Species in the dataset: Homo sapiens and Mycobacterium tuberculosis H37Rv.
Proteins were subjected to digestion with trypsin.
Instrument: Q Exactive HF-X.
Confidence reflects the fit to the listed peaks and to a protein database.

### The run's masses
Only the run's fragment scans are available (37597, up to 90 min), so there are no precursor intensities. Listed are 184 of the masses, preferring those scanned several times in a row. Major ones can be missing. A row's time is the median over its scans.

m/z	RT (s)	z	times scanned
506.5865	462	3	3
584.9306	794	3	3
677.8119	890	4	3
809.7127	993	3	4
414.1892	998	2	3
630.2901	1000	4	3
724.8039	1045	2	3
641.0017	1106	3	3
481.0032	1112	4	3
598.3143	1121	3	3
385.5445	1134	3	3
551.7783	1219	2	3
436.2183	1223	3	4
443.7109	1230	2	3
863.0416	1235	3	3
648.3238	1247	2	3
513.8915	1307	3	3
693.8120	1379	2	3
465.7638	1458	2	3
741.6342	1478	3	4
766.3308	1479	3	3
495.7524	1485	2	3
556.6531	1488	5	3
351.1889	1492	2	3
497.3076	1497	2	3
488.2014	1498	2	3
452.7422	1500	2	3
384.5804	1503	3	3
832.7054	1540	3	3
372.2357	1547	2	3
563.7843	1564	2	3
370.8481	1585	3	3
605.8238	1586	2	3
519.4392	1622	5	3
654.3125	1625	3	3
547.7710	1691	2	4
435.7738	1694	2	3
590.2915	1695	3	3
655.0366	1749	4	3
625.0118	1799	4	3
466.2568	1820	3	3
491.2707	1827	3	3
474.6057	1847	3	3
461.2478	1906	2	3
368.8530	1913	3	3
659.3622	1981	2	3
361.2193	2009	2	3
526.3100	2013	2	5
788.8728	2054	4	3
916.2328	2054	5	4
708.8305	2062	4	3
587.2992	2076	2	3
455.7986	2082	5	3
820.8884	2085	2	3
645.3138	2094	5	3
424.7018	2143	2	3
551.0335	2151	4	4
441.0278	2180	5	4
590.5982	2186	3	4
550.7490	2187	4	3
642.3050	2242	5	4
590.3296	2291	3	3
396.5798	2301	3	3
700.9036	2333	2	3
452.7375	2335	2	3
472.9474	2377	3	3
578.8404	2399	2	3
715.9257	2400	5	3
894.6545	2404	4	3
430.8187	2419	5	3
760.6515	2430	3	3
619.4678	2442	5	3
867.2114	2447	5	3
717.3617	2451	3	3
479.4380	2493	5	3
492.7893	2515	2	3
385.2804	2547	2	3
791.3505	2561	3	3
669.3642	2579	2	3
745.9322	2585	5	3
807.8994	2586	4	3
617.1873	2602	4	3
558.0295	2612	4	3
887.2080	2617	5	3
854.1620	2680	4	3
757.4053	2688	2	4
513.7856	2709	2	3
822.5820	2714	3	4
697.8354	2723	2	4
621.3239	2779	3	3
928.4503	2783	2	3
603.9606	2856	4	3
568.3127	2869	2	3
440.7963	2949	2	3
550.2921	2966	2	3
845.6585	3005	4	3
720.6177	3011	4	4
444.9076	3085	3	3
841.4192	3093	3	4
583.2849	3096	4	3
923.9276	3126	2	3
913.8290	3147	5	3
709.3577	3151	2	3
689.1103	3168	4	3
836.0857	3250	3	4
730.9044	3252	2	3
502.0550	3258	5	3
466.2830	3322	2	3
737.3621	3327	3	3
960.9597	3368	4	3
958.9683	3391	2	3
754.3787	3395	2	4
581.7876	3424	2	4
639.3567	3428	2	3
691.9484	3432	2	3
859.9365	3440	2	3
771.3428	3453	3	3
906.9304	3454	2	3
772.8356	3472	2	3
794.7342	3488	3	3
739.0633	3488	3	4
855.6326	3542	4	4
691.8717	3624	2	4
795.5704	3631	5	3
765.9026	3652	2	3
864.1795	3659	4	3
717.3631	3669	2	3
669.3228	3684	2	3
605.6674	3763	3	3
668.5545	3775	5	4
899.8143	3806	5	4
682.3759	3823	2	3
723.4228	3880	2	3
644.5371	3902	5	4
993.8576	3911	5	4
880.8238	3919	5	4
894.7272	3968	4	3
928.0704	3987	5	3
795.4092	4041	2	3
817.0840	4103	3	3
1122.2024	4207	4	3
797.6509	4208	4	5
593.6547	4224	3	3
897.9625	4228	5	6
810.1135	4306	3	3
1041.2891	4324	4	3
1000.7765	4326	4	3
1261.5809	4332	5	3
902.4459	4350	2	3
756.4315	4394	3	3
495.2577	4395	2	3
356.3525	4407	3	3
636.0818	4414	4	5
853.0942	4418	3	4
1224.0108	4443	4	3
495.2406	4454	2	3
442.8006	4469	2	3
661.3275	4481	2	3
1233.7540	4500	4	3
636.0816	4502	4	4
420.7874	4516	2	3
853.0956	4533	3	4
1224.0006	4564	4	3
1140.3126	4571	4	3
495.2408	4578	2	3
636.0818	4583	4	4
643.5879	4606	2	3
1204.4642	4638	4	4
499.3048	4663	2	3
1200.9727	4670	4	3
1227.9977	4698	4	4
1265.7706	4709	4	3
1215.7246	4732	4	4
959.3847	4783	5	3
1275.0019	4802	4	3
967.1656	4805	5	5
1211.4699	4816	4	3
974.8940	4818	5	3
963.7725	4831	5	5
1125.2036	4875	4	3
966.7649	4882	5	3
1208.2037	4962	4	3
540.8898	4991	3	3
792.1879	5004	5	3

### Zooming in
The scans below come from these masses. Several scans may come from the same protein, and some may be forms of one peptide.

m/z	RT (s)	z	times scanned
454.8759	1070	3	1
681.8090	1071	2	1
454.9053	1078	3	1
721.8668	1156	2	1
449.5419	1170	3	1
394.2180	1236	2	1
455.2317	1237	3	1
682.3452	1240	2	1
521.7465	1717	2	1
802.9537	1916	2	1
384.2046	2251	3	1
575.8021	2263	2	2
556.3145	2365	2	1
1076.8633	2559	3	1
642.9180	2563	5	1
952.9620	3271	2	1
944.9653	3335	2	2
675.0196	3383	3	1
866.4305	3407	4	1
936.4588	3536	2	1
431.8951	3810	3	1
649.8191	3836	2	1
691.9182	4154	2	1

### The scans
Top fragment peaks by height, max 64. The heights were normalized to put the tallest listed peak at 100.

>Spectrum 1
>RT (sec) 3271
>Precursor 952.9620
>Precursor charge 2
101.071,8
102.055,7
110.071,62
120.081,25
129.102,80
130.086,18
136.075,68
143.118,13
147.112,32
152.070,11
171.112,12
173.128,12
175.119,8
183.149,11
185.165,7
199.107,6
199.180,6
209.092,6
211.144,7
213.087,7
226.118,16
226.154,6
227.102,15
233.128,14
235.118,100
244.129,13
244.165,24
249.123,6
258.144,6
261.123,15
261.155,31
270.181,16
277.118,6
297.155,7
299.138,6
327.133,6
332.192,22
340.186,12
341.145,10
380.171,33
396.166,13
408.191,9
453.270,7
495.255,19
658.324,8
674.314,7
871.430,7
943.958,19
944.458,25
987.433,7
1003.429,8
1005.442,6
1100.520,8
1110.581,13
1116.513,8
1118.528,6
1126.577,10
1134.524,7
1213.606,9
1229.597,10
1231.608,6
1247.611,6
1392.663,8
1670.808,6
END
Call: HPYFYAP(ox)ELLYYANK (0.40)
Marked peaks: y1 147.11; y2 261.16; y3 332.19; y4 495.26; y5 658.32; y9 1126.58; y13 1670.81; b2 235.12; b9 1134.52; b10 1247.61; y1-H2O 129.10; y1-NH3 130.09; y2-NH3 244.13; b3-H2O 380.17; b8-H2O 1003.43; b9-H2O 1116.51; b10-H2O 1229.60; b11-H2O 1392.66; precursor-H2O^2 943.96; precursor-NH3^2 944.46; int PY-CO 233.13; int PY 261.12; int YY-CO 299.14; int YY 327.13; int PYF 408.19; immonium E 102.06; immonium H 110.07; immonium F 120.08; immonium Y 136.08

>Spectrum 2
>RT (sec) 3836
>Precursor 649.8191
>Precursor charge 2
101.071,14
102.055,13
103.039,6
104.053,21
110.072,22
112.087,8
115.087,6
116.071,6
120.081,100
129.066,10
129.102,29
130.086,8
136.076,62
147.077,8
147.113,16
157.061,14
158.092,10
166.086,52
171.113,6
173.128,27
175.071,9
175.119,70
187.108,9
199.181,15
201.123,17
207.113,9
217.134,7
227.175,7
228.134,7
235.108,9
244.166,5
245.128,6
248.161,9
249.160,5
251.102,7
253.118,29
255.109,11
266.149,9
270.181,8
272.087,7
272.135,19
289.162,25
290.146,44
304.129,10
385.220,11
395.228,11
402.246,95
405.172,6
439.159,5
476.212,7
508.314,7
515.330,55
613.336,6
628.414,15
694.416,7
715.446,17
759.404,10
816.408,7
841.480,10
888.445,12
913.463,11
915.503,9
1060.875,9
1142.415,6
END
Call: FPSVSLQEASSF (0.80)
From: Proline-rich protein 4 (PRR4, Q16378), if the peptide is right
Marked peaks: y1 166.09; y2 253.12; b2 245.13; b7 759.40; b8 888.45; y2-H2O 235.11; b6-H2O 613.34; a2 217.13; immonium Q 101.07; immonium E 102.06; immonium F 120.08

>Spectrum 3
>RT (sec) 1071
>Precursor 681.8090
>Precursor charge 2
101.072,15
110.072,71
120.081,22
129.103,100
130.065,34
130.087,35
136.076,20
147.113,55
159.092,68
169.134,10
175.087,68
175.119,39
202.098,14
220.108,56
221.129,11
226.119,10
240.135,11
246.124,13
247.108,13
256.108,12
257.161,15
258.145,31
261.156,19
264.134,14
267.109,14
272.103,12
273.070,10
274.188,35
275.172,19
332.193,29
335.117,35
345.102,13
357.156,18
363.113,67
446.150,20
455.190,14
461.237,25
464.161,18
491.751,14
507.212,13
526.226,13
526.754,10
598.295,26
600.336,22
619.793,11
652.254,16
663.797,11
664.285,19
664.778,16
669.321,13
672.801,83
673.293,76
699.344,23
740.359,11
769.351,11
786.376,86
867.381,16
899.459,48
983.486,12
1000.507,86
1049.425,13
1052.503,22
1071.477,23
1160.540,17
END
Call: W(ox)C(cam)TISTHEANK (0.90)
Marked peaks: y1 147.11; y2 261.16; y3 332.19; y4 461.24; y5 598.30; y6 699.34; y7 786.38; y8 899.46; y9 1000.51; y10 1160.54; b2 363.11; b3 464.16; y1-H2O 129.10; y1-NH3 130.09; y7-NH3 769.35; y9-NH3 983.49; y9-H2O^2 491.75; b2-H2O 345.10; b3-H2O 446.15; b8-H2O^2 507.21; a1 175.09; a2 335.12; precursor-H2O^2 672.80; precursor-NH3^2 673.29; int HE 267.11; int STHE 455.19; immonium H 110.07; immonium W 159.09

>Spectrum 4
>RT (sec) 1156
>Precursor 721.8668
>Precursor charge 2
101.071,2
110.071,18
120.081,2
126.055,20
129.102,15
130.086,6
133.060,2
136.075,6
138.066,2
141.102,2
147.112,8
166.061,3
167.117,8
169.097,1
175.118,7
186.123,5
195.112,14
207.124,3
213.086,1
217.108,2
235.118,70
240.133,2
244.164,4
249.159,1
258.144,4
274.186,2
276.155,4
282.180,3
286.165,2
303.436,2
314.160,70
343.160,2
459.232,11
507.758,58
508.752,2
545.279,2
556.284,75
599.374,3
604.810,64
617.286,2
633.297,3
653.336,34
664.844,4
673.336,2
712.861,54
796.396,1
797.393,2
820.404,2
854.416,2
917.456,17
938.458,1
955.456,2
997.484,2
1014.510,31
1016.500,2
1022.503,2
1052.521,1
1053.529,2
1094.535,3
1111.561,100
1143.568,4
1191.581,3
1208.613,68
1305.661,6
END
Call: HPPPPPFQNQQR (0.99)
From: Proline-rich protein 4 (PRR4, Q16378)
Marked peaks: y1 175.12; y4 545.28; y5 673.34; y6 820.40; y7 917.46; y7^2 459.23; y8 1014.51; y8^2 507.76; y9 1111.56; y9^2 556.28; y10 1208.61; y10^2 604.81; y11 1305.66; y11^2 653.34; b2 235.12; y8-NH3 997.48; y9-NH3 1094.54; y10-NH3 1191.58; b2-H2O 217.11; b3-H2O 314.16; a2 207.12; precursor-H2O^2 712.86; int PP-CO 167.12; int PP 195.11; immonium Q 101.07; immonium H 110.07; immonium F 120.08

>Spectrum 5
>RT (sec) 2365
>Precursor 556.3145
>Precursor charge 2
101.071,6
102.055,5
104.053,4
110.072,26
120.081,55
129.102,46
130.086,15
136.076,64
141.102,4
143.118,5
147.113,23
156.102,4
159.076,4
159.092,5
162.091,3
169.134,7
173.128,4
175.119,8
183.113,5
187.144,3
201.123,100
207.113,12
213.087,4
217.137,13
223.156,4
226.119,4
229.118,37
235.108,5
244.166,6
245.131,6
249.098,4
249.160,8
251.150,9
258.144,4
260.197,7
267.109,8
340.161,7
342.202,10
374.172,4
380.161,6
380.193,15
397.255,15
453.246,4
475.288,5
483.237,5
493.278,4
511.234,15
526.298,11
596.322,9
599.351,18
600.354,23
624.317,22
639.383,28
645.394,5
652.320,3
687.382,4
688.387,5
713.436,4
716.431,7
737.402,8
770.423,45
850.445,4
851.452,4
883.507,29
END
Call: DIIMLEHIK (0.99)
From: Adenosylhomocysteinase (ahcY, P9WGV3, Mycobacterium tuberculosis)
Marked peaks: y1 147.11; y2 260.20; y3 397.26; y4 526.30; y5 639.38; y6 770.42; y7 883.51; b2 229.12; b3 342.20; y1-H2O 129.10; y1-NH3 130.09; a2 201.12; int IM-CO 217.14; int HI-CO 223.16; int IM 245.13; int EH-H2O 249.10; int HI 251.15; int EH 267.11; int MLE 374.17; int LEH 380.19; int LEHI 493.28; int MLEH 511.23; immonium E 102.06; immonium M 104.05; immonium H 110.07

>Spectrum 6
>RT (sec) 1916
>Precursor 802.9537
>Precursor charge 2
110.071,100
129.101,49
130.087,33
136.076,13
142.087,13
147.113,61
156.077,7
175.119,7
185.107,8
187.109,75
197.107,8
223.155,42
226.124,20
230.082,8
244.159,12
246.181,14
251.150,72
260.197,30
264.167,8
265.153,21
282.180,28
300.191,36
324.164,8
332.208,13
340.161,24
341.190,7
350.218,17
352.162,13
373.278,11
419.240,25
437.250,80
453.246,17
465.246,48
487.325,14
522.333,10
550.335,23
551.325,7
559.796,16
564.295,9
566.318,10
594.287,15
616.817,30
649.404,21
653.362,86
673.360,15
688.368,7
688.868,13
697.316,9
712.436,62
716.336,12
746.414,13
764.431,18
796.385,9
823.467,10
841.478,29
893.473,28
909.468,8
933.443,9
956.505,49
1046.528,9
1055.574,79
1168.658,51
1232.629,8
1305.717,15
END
Call: LK(cm)HLVDEPQNLIK (0.75)
Marked peaks: y1 147.11; y2 260.20; y3 373.28; y4 487.33; y6 712.44; y7 841.48; y8 956.51; y9 1055.57; y10 1168.66; y11 1305.72; y11^2 653.36; y12^2 746.41; b2 300.19; b3 437.25; b4 550.34; b5 649.40; b6 764.43; b7 893.47; b9^2 559.80; b10 1232.63; b10^2 616.82; b11^2 673.36; y1-H2O 129.10; y1-NH3 130.09; y7-H2O 823.47; b2-H2O 282.18; b3-H2O 419.24; int HL-CO 223.16; int HL 251.15; int K(cm)H 324.16; int PQN 340.16; int HLV 350.22; int PQNL 453.25; int HLVD 465.25; immonium H 110.07

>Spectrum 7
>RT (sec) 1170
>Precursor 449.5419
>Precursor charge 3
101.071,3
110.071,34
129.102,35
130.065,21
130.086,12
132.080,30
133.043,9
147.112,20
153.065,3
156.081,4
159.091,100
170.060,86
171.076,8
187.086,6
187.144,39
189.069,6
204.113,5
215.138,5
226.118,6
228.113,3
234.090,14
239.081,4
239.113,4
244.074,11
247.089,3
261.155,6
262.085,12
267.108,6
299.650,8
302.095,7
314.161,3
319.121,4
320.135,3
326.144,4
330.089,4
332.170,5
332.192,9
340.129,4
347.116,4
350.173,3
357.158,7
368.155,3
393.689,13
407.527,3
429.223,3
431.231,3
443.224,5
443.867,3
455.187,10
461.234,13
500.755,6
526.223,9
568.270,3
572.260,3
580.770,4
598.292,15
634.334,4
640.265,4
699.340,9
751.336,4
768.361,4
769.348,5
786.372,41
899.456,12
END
Against scan 3, this peptide measures about 16.00 Da lighter. Shared peaks include scan 3's y1, y2, y3, y4, y5, y6, y7 and y8. Moved by the same mass: that scan's b2 to 347.12.
Call: WC(cam)TISTHEANK (0.99)
Marked peaks: y1 147.11; y2 261.16; y3 332.19; y4 461.23; y5 598.29; y5^2 299.65; y6 699.34; y6^2 350.17; y7 786.37; y7^2 393.69; y8 899.46; y9^2 500.76; y10^2 580.77; b2 347.12; y1-H2O 129.10; y1-NH3 130.09; y4-H2O 443.22; y7-H2O 768.36; y7-NH3 769.35; y10-NH3^2 572.26; a2 319.12; precursor-NH3^3 443.87; int TI-CO 187.14; int TI 215.14; int C(cam)T-CO 234.09; int TH 239.11; int C(cam)T-H2O 244.07; int C(cam)T 262.09; int HE 267.11; int STH 326.14; int THE 368.16; int STHE 455.19; immonium H 110.07; immonium C(cam) 133.04; immonium W 159.09

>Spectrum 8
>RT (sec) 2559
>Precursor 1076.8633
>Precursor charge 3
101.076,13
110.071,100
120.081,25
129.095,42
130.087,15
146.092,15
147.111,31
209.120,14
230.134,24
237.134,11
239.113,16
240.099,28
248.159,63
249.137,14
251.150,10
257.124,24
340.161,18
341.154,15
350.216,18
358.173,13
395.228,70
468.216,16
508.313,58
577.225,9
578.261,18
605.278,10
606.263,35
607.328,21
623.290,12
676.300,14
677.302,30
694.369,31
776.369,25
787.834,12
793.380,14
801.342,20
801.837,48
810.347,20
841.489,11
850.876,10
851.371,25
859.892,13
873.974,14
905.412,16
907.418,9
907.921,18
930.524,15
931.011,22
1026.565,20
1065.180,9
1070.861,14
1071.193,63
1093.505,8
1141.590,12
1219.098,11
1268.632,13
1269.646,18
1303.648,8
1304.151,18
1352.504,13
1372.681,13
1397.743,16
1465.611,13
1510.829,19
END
Call: QQTQHAVEGDC(cam)DIHVLKQDGQFSVLFTK (0.99)
Marked peaks: y1 147.11; y2 248.16; y3 395.23; y4 508.31; y7 841.49; y9 1026.57; y10 1141.59; y11 1269.65; y12 1397.74; y13 1510.83; y15^2 873.97; y16^2 930.52; y23^2 1303.65; b2 257.12; b3 358.17; b5 623.29; b14^2 810.35; y1-NH3 130.09; b2-H2O 239.11; b2-NH3 240.10; b3-H2O 340.16; b4-H2O 468.22; b5-H2O 605.28; b5-NH3 606.26; b6-NH3 677.30; b7-NH3 776.37; b8-NH3 905.41; b12-NH3 1352.50; b13-NH3 1465.61; b14-H2O^2 801.34; b14-NH3^2 801.84; b15-H2O^2 850.88; b15-NH3^2 851.37; b16-H2O^2 907.42; b19-NH3^2 1093.51; precursor-H2O^3 1070.86; precursor-NH3^3 1071.19; int HV 237.13; int IH 251.15; int IHV 350.22; immonium H 110.07; immonium F 120.08; b16-H2O^2 13C 907.92; y23^2 13C 1304.15

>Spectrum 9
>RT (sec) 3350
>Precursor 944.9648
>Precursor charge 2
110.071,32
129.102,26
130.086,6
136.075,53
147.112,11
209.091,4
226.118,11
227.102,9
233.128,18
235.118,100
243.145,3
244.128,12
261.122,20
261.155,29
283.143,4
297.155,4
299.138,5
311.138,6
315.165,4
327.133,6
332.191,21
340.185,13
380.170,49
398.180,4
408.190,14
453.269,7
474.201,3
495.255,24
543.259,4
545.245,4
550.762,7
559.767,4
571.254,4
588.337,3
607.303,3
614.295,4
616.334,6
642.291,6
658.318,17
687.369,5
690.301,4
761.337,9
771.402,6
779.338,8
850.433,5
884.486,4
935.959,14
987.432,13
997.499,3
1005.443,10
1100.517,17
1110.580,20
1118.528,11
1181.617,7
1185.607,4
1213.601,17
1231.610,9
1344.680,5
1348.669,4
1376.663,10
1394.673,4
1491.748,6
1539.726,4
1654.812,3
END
Call: HPYFYAPELLYYANK (0.99)
Marked peaks: y1 147.11; y2 261.16; y3 332.19; y4 495.26; y5 658.32; y6 771.40; y7 884.49; y9 1110.58; y10 1181.62; y11 1344.68; y12 1491.75; y13 1654.81; b2 235.12; b3 398.18; b4 545.25; b8 1005.44; b9 1118.53; b9^2 559.77; b10 1231.61; b11 1394.67; y1-H2O 129.10; y1-NH3 130.09; y2-H2O 243.15; y2-NH3 244.13; y3-NH3 315.17; b3-H2O 380.17; b5-H2O 690.30; b6-H2O 761.34; b8-H2O 987.43; b9-H2O 1100.52; b9-H2O^2 550.76; b10-H2O 1213.60; b10-H2O^2 607.30; b11-H2O 1376.66; b12-H2O 1539.73; precursor-H2O^2 935.96; int PE-H2O 209.09; int PE 227.10; int PY-CO 233.13; int PY 261.12; int YF-CO 283.14; int YY-CO 299.14; int YF 311.14; int YY 327.13; int PEL 340.19; int PYF 408.19; int PELL 453.27; int YFY 474.20; int PYFY 571.25; int PELLY 616.33; int PYFYA 642.29; immonium H 110.07; immonium Y 136.08

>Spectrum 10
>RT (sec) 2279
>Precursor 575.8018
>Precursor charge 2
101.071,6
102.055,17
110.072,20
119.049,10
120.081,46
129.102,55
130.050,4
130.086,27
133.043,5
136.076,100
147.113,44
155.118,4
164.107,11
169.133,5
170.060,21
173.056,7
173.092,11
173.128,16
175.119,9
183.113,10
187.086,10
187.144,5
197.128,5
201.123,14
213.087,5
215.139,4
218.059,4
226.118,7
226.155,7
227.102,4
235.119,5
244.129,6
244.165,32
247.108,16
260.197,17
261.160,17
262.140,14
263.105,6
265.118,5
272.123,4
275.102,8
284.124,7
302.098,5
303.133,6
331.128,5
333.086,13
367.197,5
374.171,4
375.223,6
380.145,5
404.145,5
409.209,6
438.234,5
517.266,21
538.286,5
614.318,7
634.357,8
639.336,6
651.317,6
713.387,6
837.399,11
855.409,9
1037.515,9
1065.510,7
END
Call: LSIS(-h2o)ETYDLK (0.40) or LSISE(-h2o)TYDLK (0.35) or LS(-h2o)ISETYDLK (0.05)
Marked peaks for the first candidate: y1 147.11; y2 260.20; y3 375.22; y4 538.29; y5 639.34; y7 837.40; y9 1037.52; b2 201.12; y1-H2O 129.10; y1-NH3 130.09; b2-H2O 183.11; a2 173.13; int TYD 380.15; immonium E 102.06; immonium Y 136.08

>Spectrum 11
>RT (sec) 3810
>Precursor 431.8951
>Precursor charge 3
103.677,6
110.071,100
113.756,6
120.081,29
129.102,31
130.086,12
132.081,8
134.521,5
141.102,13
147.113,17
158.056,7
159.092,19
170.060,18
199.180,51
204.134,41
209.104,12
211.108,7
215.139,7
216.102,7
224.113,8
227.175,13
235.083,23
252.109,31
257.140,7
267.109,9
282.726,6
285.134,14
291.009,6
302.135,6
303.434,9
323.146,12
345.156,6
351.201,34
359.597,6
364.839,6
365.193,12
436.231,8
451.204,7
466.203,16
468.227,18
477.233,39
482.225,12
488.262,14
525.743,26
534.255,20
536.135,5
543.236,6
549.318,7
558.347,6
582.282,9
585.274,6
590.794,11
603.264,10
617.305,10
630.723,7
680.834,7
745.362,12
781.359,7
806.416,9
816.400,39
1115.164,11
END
Call: LLNHAQEHFGK (0.99)
Marked peaks: y1 147.11; y2 204.13; y3 351.20; y4 488.26; y5 617.31; y6 745.36; y7 816.40; y8^2 477.23; y9^2 534.26; y10^2 590.79; b2 227.18; b5 549.32; b7 806.42; y1-H2O 129.10; y1-NH3 130.09; y8-H2O^2 468.23; y9-NH3^2 525.74; y10-NH3^2 582.28; a2 199.18; int HA 209.10; int NH-CO 224.11; int NH 252.11; int HF-CO 257.14; int EH 267.11; int HF 285.13; int NHA 323.15; int LNH 365.19; int LNHA 436.23; int NHAQ 451.20; int HAQE 466.20; immonium H 110.07; immonium F 120.08

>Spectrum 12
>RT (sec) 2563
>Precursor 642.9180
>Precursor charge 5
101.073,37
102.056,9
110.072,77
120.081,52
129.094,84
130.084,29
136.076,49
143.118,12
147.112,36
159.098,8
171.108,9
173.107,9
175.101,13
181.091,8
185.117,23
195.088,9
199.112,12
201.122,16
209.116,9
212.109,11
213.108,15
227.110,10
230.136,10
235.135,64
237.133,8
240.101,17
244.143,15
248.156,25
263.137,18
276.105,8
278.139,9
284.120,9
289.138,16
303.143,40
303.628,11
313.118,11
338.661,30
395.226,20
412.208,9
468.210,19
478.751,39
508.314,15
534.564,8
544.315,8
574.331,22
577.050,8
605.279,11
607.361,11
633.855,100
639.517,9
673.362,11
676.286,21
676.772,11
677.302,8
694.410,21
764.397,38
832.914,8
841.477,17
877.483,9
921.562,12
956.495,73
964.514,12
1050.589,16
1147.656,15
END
Call: QQT(-h2o)QHAVEGDC(cam)DIHVLKQDGQFSVLFTK (0.20) or QQTQHAVEGDC(cam)D(-h2o)IHVLKQDGQFSVLFTK (0.05) or QQTQHAVEGDC(cam)DIHVLKQD(-h2o)GQFSVLFTK (0.05) or QQTQHAVEGD(-h2o)C(cam)DIHVLKQDGQFSVLFTK (0.05)
Marked peaks for the first candidate: y1 147.11; y2 248.16; y3 395.23; y4 508.31; y6 694.41; y7 841.48; b5 605.28; b5^2 303.14; b6^2 338.66; b14^3 534.56; y1-NH3 130.08; b2-NH3 240.10; a1 101.07; precursor-NH3^5 639.52; immonium E 102.06; immonium H 110.07; immonium F 120.08

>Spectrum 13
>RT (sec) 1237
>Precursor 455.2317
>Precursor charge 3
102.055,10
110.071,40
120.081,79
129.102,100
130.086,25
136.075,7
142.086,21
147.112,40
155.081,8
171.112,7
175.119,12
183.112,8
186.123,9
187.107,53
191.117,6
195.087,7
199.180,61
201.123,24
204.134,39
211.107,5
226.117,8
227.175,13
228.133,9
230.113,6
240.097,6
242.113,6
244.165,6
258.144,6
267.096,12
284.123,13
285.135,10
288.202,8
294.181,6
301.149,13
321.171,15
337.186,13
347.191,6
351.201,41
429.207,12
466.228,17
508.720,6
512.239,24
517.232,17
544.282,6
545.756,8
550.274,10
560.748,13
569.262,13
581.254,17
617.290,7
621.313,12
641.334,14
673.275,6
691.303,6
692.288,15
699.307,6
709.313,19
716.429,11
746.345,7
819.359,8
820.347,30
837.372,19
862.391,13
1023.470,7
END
Call: ILNK(cm)QQDDFGK (0.75)
Marked peaks: y1 147.11; y2 204.13; y3 351.20; y4 466.23; y5 581.25; y6 709.31; y7 837.37; y8 1023.47; y8^2 512.24; y9^2 569.26; b2 227.18; y1-H2O 129.10; y1-NH3 130.09; y2-H2O 186.12; y2-NH3 187.11; y6-H2O 691.30; y6-NH3 692.29; y7-H2O 819.36; y7-NH3 820.35; y9-NH3^2 560.75; y10-NH3^2 617.29; a2 199.18; int LN 228.13; int NK(cm) 301.15; int NK(cm)Q 429.21; immonium F 120.08

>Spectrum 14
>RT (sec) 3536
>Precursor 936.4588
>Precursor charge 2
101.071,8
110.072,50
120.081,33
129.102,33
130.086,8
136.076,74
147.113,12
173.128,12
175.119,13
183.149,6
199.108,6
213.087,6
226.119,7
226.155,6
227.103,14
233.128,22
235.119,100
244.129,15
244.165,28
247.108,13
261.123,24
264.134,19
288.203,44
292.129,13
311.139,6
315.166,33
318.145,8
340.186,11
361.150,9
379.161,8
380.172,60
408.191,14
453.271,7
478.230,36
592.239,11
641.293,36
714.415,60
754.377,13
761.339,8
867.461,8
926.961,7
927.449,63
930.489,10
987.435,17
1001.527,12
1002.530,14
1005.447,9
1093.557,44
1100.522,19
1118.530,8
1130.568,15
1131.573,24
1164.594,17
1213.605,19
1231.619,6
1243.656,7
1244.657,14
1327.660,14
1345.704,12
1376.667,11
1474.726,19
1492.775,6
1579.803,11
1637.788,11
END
Compared with scan 9, this peptide measures about 17.01 Da lighter. Recurring here: scan 9's b2, b8, b9, b10 and y1. Moved by the same mass: scan 9's y5 to 641.29, y6 to 754.38, y7 to 867.46, y9 to 1093.56, y10 to 1164.59.
Call: HPYFYAPELLYYAN(-nh3)K (0.75)
Marked peaks: y1 147.11; y2 244.13; y3 315.17; y4 478.23; y5 641.29; y6 754.38; y7 867.46; y9 1093.56; y10 1164.59; y11 1327.66; y12 1474.73; y13 1637.79; b2 235.12; b8 1005.45; b9 1118.53; b10 1231.62; y1-H2O 129.10; y1-NH3 130.09; y2-H2O 226.12; y2-NH3 227.10; b3-H2O 380.17; b6-H2O 761.34; b8-H2O 987.44; b9-H2O 1100.52; b10-H2O 1213.61; b11-H2O 1376.67; precursor-H2O^2 927.45; int PY-CO 233.13; int PY 261.12; int YF 311.14; int PEL 340.19; int PYF 408.19; int PELL 453.27; immonium H 110.07; immonium F 120.08; immonium Y 136.08

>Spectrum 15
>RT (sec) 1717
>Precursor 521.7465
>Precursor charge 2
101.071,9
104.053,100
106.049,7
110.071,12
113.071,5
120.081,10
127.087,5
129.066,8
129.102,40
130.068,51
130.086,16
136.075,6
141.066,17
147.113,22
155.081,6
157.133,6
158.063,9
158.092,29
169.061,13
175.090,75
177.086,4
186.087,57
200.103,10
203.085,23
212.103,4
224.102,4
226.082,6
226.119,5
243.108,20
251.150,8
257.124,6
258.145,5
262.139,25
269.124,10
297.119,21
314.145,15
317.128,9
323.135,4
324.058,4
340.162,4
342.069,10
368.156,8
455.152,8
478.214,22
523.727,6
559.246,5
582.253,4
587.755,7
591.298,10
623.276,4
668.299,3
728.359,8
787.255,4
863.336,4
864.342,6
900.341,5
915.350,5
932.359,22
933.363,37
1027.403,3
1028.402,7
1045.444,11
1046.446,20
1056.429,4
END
Call: no peptide assigned

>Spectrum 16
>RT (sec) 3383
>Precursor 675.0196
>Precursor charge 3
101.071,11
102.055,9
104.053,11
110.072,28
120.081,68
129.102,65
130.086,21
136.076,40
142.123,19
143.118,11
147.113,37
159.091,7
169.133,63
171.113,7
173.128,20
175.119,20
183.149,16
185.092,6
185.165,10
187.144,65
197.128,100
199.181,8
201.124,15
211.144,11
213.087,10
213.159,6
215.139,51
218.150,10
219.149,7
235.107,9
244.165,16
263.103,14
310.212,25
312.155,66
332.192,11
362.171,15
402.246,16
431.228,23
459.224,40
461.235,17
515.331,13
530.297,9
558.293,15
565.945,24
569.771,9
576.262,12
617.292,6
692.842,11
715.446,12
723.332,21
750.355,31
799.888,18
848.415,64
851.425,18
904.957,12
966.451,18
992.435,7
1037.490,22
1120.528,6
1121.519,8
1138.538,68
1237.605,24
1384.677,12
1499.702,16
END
Call: ITLPVDFVTADKFDENAK (0.99)
From: Phosphoglycerate kinase 1 (PGK1, P00558)
Marked peaks: y1 147.11; y2 218.15; y3 332.19; y4 461.24; y5 576.26; y6 723.33; y6^2 362.17; y7 851.43; y8 966.45; y9 1037.49; y10 1138.54; y10^2 569.77; y11 1237.61; y12 1384.68; y12^2 692.84; y13 1499.70; y13^2 750.36; y14^2 799.89; y15^2 848.42; y15^3 565.95; y16^2 904.96; b2 215.14; y1-H2O 129.10; y1-NH3 130.09; y2-NH3 201.12; y10-H2O 1120.53; y10-NH3 1121.52; b2-H2O 197.13; b3-H2O 310.21; a2 187.14; int LP-CO 183.15; int LP 211.14; int DF-CO 235.11; int DF 263.10; int PVD 312.16; int PVDF 459.22; int PVDFV 558.29; immonium E 102.06; immonium F 120.08

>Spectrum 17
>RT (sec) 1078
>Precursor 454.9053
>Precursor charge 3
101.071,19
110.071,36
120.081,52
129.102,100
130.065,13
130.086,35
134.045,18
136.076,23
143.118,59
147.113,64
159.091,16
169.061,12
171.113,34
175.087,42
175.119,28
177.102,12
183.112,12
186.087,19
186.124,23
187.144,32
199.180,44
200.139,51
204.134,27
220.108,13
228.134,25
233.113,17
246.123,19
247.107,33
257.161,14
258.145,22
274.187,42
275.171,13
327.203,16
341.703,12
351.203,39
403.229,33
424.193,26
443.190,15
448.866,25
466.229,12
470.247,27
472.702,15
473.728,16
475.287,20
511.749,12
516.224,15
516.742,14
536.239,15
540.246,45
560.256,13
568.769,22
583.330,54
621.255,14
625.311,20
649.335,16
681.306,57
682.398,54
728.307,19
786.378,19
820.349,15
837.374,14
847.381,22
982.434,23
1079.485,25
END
Call: ILNK(cam)QQDDFGK (0.90)
Marked peaks: y1 147.11; y2 204.13; y3 351.20; y4 466.23; y7 837.37; y8^2 511.75; y9^2 568.77; y10^2 625.31; y1-H2O 129.10; y1-NH3 130.09; y2-H2O 186.12; y7-NH3 820.35; y9-NH3^2 560.26; a2 199.18; immonium Q 101.07; immonium F 120.08

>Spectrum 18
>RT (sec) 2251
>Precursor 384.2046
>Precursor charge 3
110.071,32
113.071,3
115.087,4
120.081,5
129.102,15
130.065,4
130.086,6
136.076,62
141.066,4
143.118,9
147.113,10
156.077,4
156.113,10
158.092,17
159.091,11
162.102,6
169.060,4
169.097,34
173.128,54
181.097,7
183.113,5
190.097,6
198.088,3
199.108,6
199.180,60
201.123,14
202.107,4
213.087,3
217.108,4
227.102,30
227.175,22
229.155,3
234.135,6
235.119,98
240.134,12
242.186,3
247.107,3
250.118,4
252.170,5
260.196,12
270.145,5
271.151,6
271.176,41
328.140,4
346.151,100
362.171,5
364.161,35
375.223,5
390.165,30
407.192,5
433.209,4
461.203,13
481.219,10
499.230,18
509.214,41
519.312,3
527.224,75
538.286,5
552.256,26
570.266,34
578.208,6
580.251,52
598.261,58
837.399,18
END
Call: LSISET(-h2o)YDLK (0.30) or LSIS(-h2o)ETYDLK (0.25) or LSISE(-h2o)TYDLK (0.20)
Marked peaks for the first candidate: y1 147.11; y2 260.20; y3 375.22; y4 538.29; y7 837.40; b2 201.12; y1-H2O 129.10; y1-NH3 130.09; y2-H2O 242.19; b2-H2O 183.11; a2 173.13; immonium Y 136.08

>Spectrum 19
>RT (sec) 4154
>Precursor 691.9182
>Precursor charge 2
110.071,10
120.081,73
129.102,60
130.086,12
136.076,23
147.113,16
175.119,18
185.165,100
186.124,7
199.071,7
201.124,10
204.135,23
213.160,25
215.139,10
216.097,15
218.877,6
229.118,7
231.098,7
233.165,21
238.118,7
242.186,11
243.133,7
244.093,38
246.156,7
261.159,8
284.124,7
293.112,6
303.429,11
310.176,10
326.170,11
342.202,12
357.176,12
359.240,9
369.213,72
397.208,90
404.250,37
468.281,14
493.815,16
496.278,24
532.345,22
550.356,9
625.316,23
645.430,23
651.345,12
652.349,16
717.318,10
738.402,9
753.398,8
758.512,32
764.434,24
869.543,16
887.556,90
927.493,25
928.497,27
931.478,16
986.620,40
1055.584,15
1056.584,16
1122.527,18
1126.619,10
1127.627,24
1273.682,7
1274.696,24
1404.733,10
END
Call: EPVAVELKSLLGK (0.95)
From: Phosphoglycerate kinase 1 (PGK1, P00558)
Marked peaks: y1 147.11; y2 204.14; y6 645.43; y7 758.51; y8 887.56; y9 986.62; y9^2 493.82; b3 326.17; b4 397.21; b5 496.28; b6 625.32; b7 738.40; y1-H2O 129.10; y1-NH3 130.09; y2-H2O 186.12; y8-H2O 869.54; a4 369.21; a5 468.28; int VEL 342.20

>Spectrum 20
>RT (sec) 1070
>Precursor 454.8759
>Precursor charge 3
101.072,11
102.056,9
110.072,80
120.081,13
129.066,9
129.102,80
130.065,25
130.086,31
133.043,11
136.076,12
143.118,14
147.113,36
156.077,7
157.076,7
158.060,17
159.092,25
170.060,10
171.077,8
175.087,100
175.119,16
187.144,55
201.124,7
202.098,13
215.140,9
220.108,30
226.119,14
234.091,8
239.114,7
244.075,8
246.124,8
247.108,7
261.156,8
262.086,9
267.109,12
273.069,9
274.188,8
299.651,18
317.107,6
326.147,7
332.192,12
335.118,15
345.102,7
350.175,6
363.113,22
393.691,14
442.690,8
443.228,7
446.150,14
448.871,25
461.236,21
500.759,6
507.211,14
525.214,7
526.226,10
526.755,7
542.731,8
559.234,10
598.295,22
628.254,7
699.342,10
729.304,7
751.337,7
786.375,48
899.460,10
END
Same neutral mass as scan 3, in a different charge state and at about the same time. The peaks in common include that scan's y1, y2, y3, y4, y5, y6, y7 and y8.
Call: W(ox)C(cam)TISTHEANK (0.90)
Marked peaks: y1 147.11; y2 261.16; y3 332.19; y4 461.24; y5 598.30; y5^2 299.65; y6 699.34; y6^2 350.18; y7 786.38; y7^2 393.69; y8 899.46; y9^2 500.76; b2 363.11; y1-H2O 129.10; y1-NH3 130.09; y4-H2O 443.23; b2-H2O 345.10; b3-H2O 446.15; b4-H2O 559.23; b7-H2O^2 442.69; b8-H2O^2 507.21; b9-H2O^2 542.73; a1 175.09; a2 335.12; precursor-H2O^3 448.87; int TI-CO 187.14; int IS 201.12; int TI 215.14; int C(cam)T-CO 234.09; int TH 239.11; int C(cam)T-H2O 244.08; int C(cam)T 262.09; int HE 267.11; int STH 326.15; immonium E 102.06; immonium H 110.07; immonium C(cam) 133.04; immonium W 159.09

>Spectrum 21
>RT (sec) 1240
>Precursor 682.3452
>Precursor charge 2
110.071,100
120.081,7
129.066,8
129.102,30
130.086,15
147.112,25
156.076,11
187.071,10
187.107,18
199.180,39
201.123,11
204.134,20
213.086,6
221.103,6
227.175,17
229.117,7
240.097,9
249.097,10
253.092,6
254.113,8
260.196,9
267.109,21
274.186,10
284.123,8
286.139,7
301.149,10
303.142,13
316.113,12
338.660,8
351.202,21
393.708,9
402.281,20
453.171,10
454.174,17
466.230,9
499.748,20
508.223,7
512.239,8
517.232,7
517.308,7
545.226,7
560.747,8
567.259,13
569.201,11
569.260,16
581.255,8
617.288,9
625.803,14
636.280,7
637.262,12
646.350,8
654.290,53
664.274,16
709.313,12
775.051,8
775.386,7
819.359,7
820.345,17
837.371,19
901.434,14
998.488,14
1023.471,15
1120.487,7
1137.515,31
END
Against scan 17, this peptide measures about 0.98 Da heavier. Shared peaks include scan 17's y1, y2, y3, y4 and y7. Shifted by that mass, divided by the ion's charge: that scan's y8^2 to 512.24, y9^2 to 569.26, y10^2 to 625.80.
Call: ILNK(cm)QQDDFGK (0.75)
Marked peaks: y1 147.11; y2 204.13; y3 351.20; y4 466.23; y5 581.26; y6 709.31; y7 837.37; y8 1023.47; y8^2 512.24; y9 1137.52; y9^2 569.26; y10^2 625.80; b2 227.18; y1-H2O 129.10; y1-NH3 130.09; y2-NH3 187.11; y7-H2O 819.36; y7-NH3 820.35; y9-NH3 1120.49; y9-NH3^2 560.75; y10-NH3^2 617.29; a2 199.18; immonium F 120.08

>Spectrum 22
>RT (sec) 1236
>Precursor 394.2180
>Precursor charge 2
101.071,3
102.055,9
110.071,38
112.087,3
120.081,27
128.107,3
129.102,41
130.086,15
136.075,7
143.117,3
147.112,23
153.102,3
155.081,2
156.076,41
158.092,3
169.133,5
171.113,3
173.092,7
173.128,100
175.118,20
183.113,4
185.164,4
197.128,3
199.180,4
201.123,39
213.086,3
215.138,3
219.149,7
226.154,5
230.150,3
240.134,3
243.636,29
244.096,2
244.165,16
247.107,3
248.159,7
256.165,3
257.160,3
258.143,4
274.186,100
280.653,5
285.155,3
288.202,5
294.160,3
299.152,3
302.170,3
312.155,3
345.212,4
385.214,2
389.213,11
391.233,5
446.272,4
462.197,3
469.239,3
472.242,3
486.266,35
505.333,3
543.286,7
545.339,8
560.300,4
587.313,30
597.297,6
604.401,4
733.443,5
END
Call: SLTPDVR (0.98)
From: Adenosylhomocysteinase (ahcY, P9WGV3, Mycobacterium tuberculosis)
Marked peaks: y1 175.12; y2 274.19; y3 389.21; y4 486.27; y4^2 243.64; y5 587.31; y5^2 294.16; b2 201.12; b3 302.17; y1-NH3 158.09; y2-NH3 257.16; y4-NH3 469.24; y5-H2O^2 285.16; b2-H2O 183.11; a2 173.13; precursor-H2O^2 385.21; int LT-H2O 197.13; int PD 213.09; int LT 215.14; int PDV 312.16; immonium R-NH3 112.09

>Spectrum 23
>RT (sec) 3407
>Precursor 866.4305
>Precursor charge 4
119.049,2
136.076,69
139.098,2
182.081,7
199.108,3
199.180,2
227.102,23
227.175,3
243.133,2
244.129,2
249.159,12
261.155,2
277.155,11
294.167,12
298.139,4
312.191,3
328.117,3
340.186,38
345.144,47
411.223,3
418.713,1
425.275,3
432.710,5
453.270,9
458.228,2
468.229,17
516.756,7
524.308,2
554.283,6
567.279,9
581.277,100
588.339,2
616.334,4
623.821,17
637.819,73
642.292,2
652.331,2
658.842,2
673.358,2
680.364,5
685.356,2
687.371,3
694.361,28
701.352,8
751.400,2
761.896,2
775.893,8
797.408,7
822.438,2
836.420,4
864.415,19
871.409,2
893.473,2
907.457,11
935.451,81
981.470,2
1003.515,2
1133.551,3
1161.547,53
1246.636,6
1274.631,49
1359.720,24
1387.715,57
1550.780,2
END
Call: unassigned

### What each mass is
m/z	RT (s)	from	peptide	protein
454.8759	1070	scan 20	W(ox)C(cam)TISTHEANK	-
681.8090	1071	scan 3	W(ox)C(cam)TISTHEANK	-
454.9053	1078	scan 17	ILNK(cam)QQDDFGK	-
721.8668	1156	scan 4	HPPPPPFQNQQR	PRR4
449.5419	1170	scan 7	WC(cam)TISTHEANK	-
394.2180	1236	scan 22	SLTPDVR	ahcY
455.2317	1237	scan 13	ILNK(cm)QQDDFGK (uncertain)	-
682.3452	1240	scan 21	ILNK(cm)QQDDFGK (uncertain)	-
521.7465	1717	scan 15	unlabelled	-
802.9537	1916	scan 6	LK(cm)HLVDEPQNLIK (uncertain)	-
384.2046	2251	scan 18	LSISET(-h2o)YDLK (only a guess)	-
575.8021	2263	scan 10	LSIS(-h2o)ETYDLK (only a guess)	-
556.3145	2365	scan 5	DIIMLEHIK	ahcY
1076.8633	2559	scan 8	QQTQHAVEGDC(cam)DIHVLKQDGQFSVLFTK	-
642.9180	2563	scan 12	QQT(-h2o)QHAVEGDC(cam)DIHVLKQDGQFSVLFTK (only a guess)	-
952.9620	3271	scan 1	HPYFYAP(ox)ELLYYANK (only a guess)	-
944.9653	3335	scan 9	HPYFYAPELLYYANK	-
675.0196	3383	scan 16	ITLPVDFVTADKFDENAK	PGK1
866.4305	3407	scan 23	unlabelled	-
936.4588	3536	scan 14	HPYFYAPELLYYAN(-nh3)K (uncertain)	-
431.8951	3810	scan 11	LLNHAQEHFGK	-
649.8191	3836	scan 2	FPSVSLQEASSF (uncertain)	PRR4, if the peptide is right
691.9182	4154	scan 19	EPVAVELKSLLGK	PGK1

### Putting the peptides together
- Scans 5 and 22: 2 peptides of Adenosylhomocysteinase (ahcY, P9WGV3, Mycobacterium tuberculosis). These scans cover residues 10-16 and 342-350 of its 495 residues.
- Scans 16 and 19: 2 peptides of Phosphoglycerate kinase 1 (PGK1, P00558). These scans cover residues 79-91 and 280-297 of its 417 residues.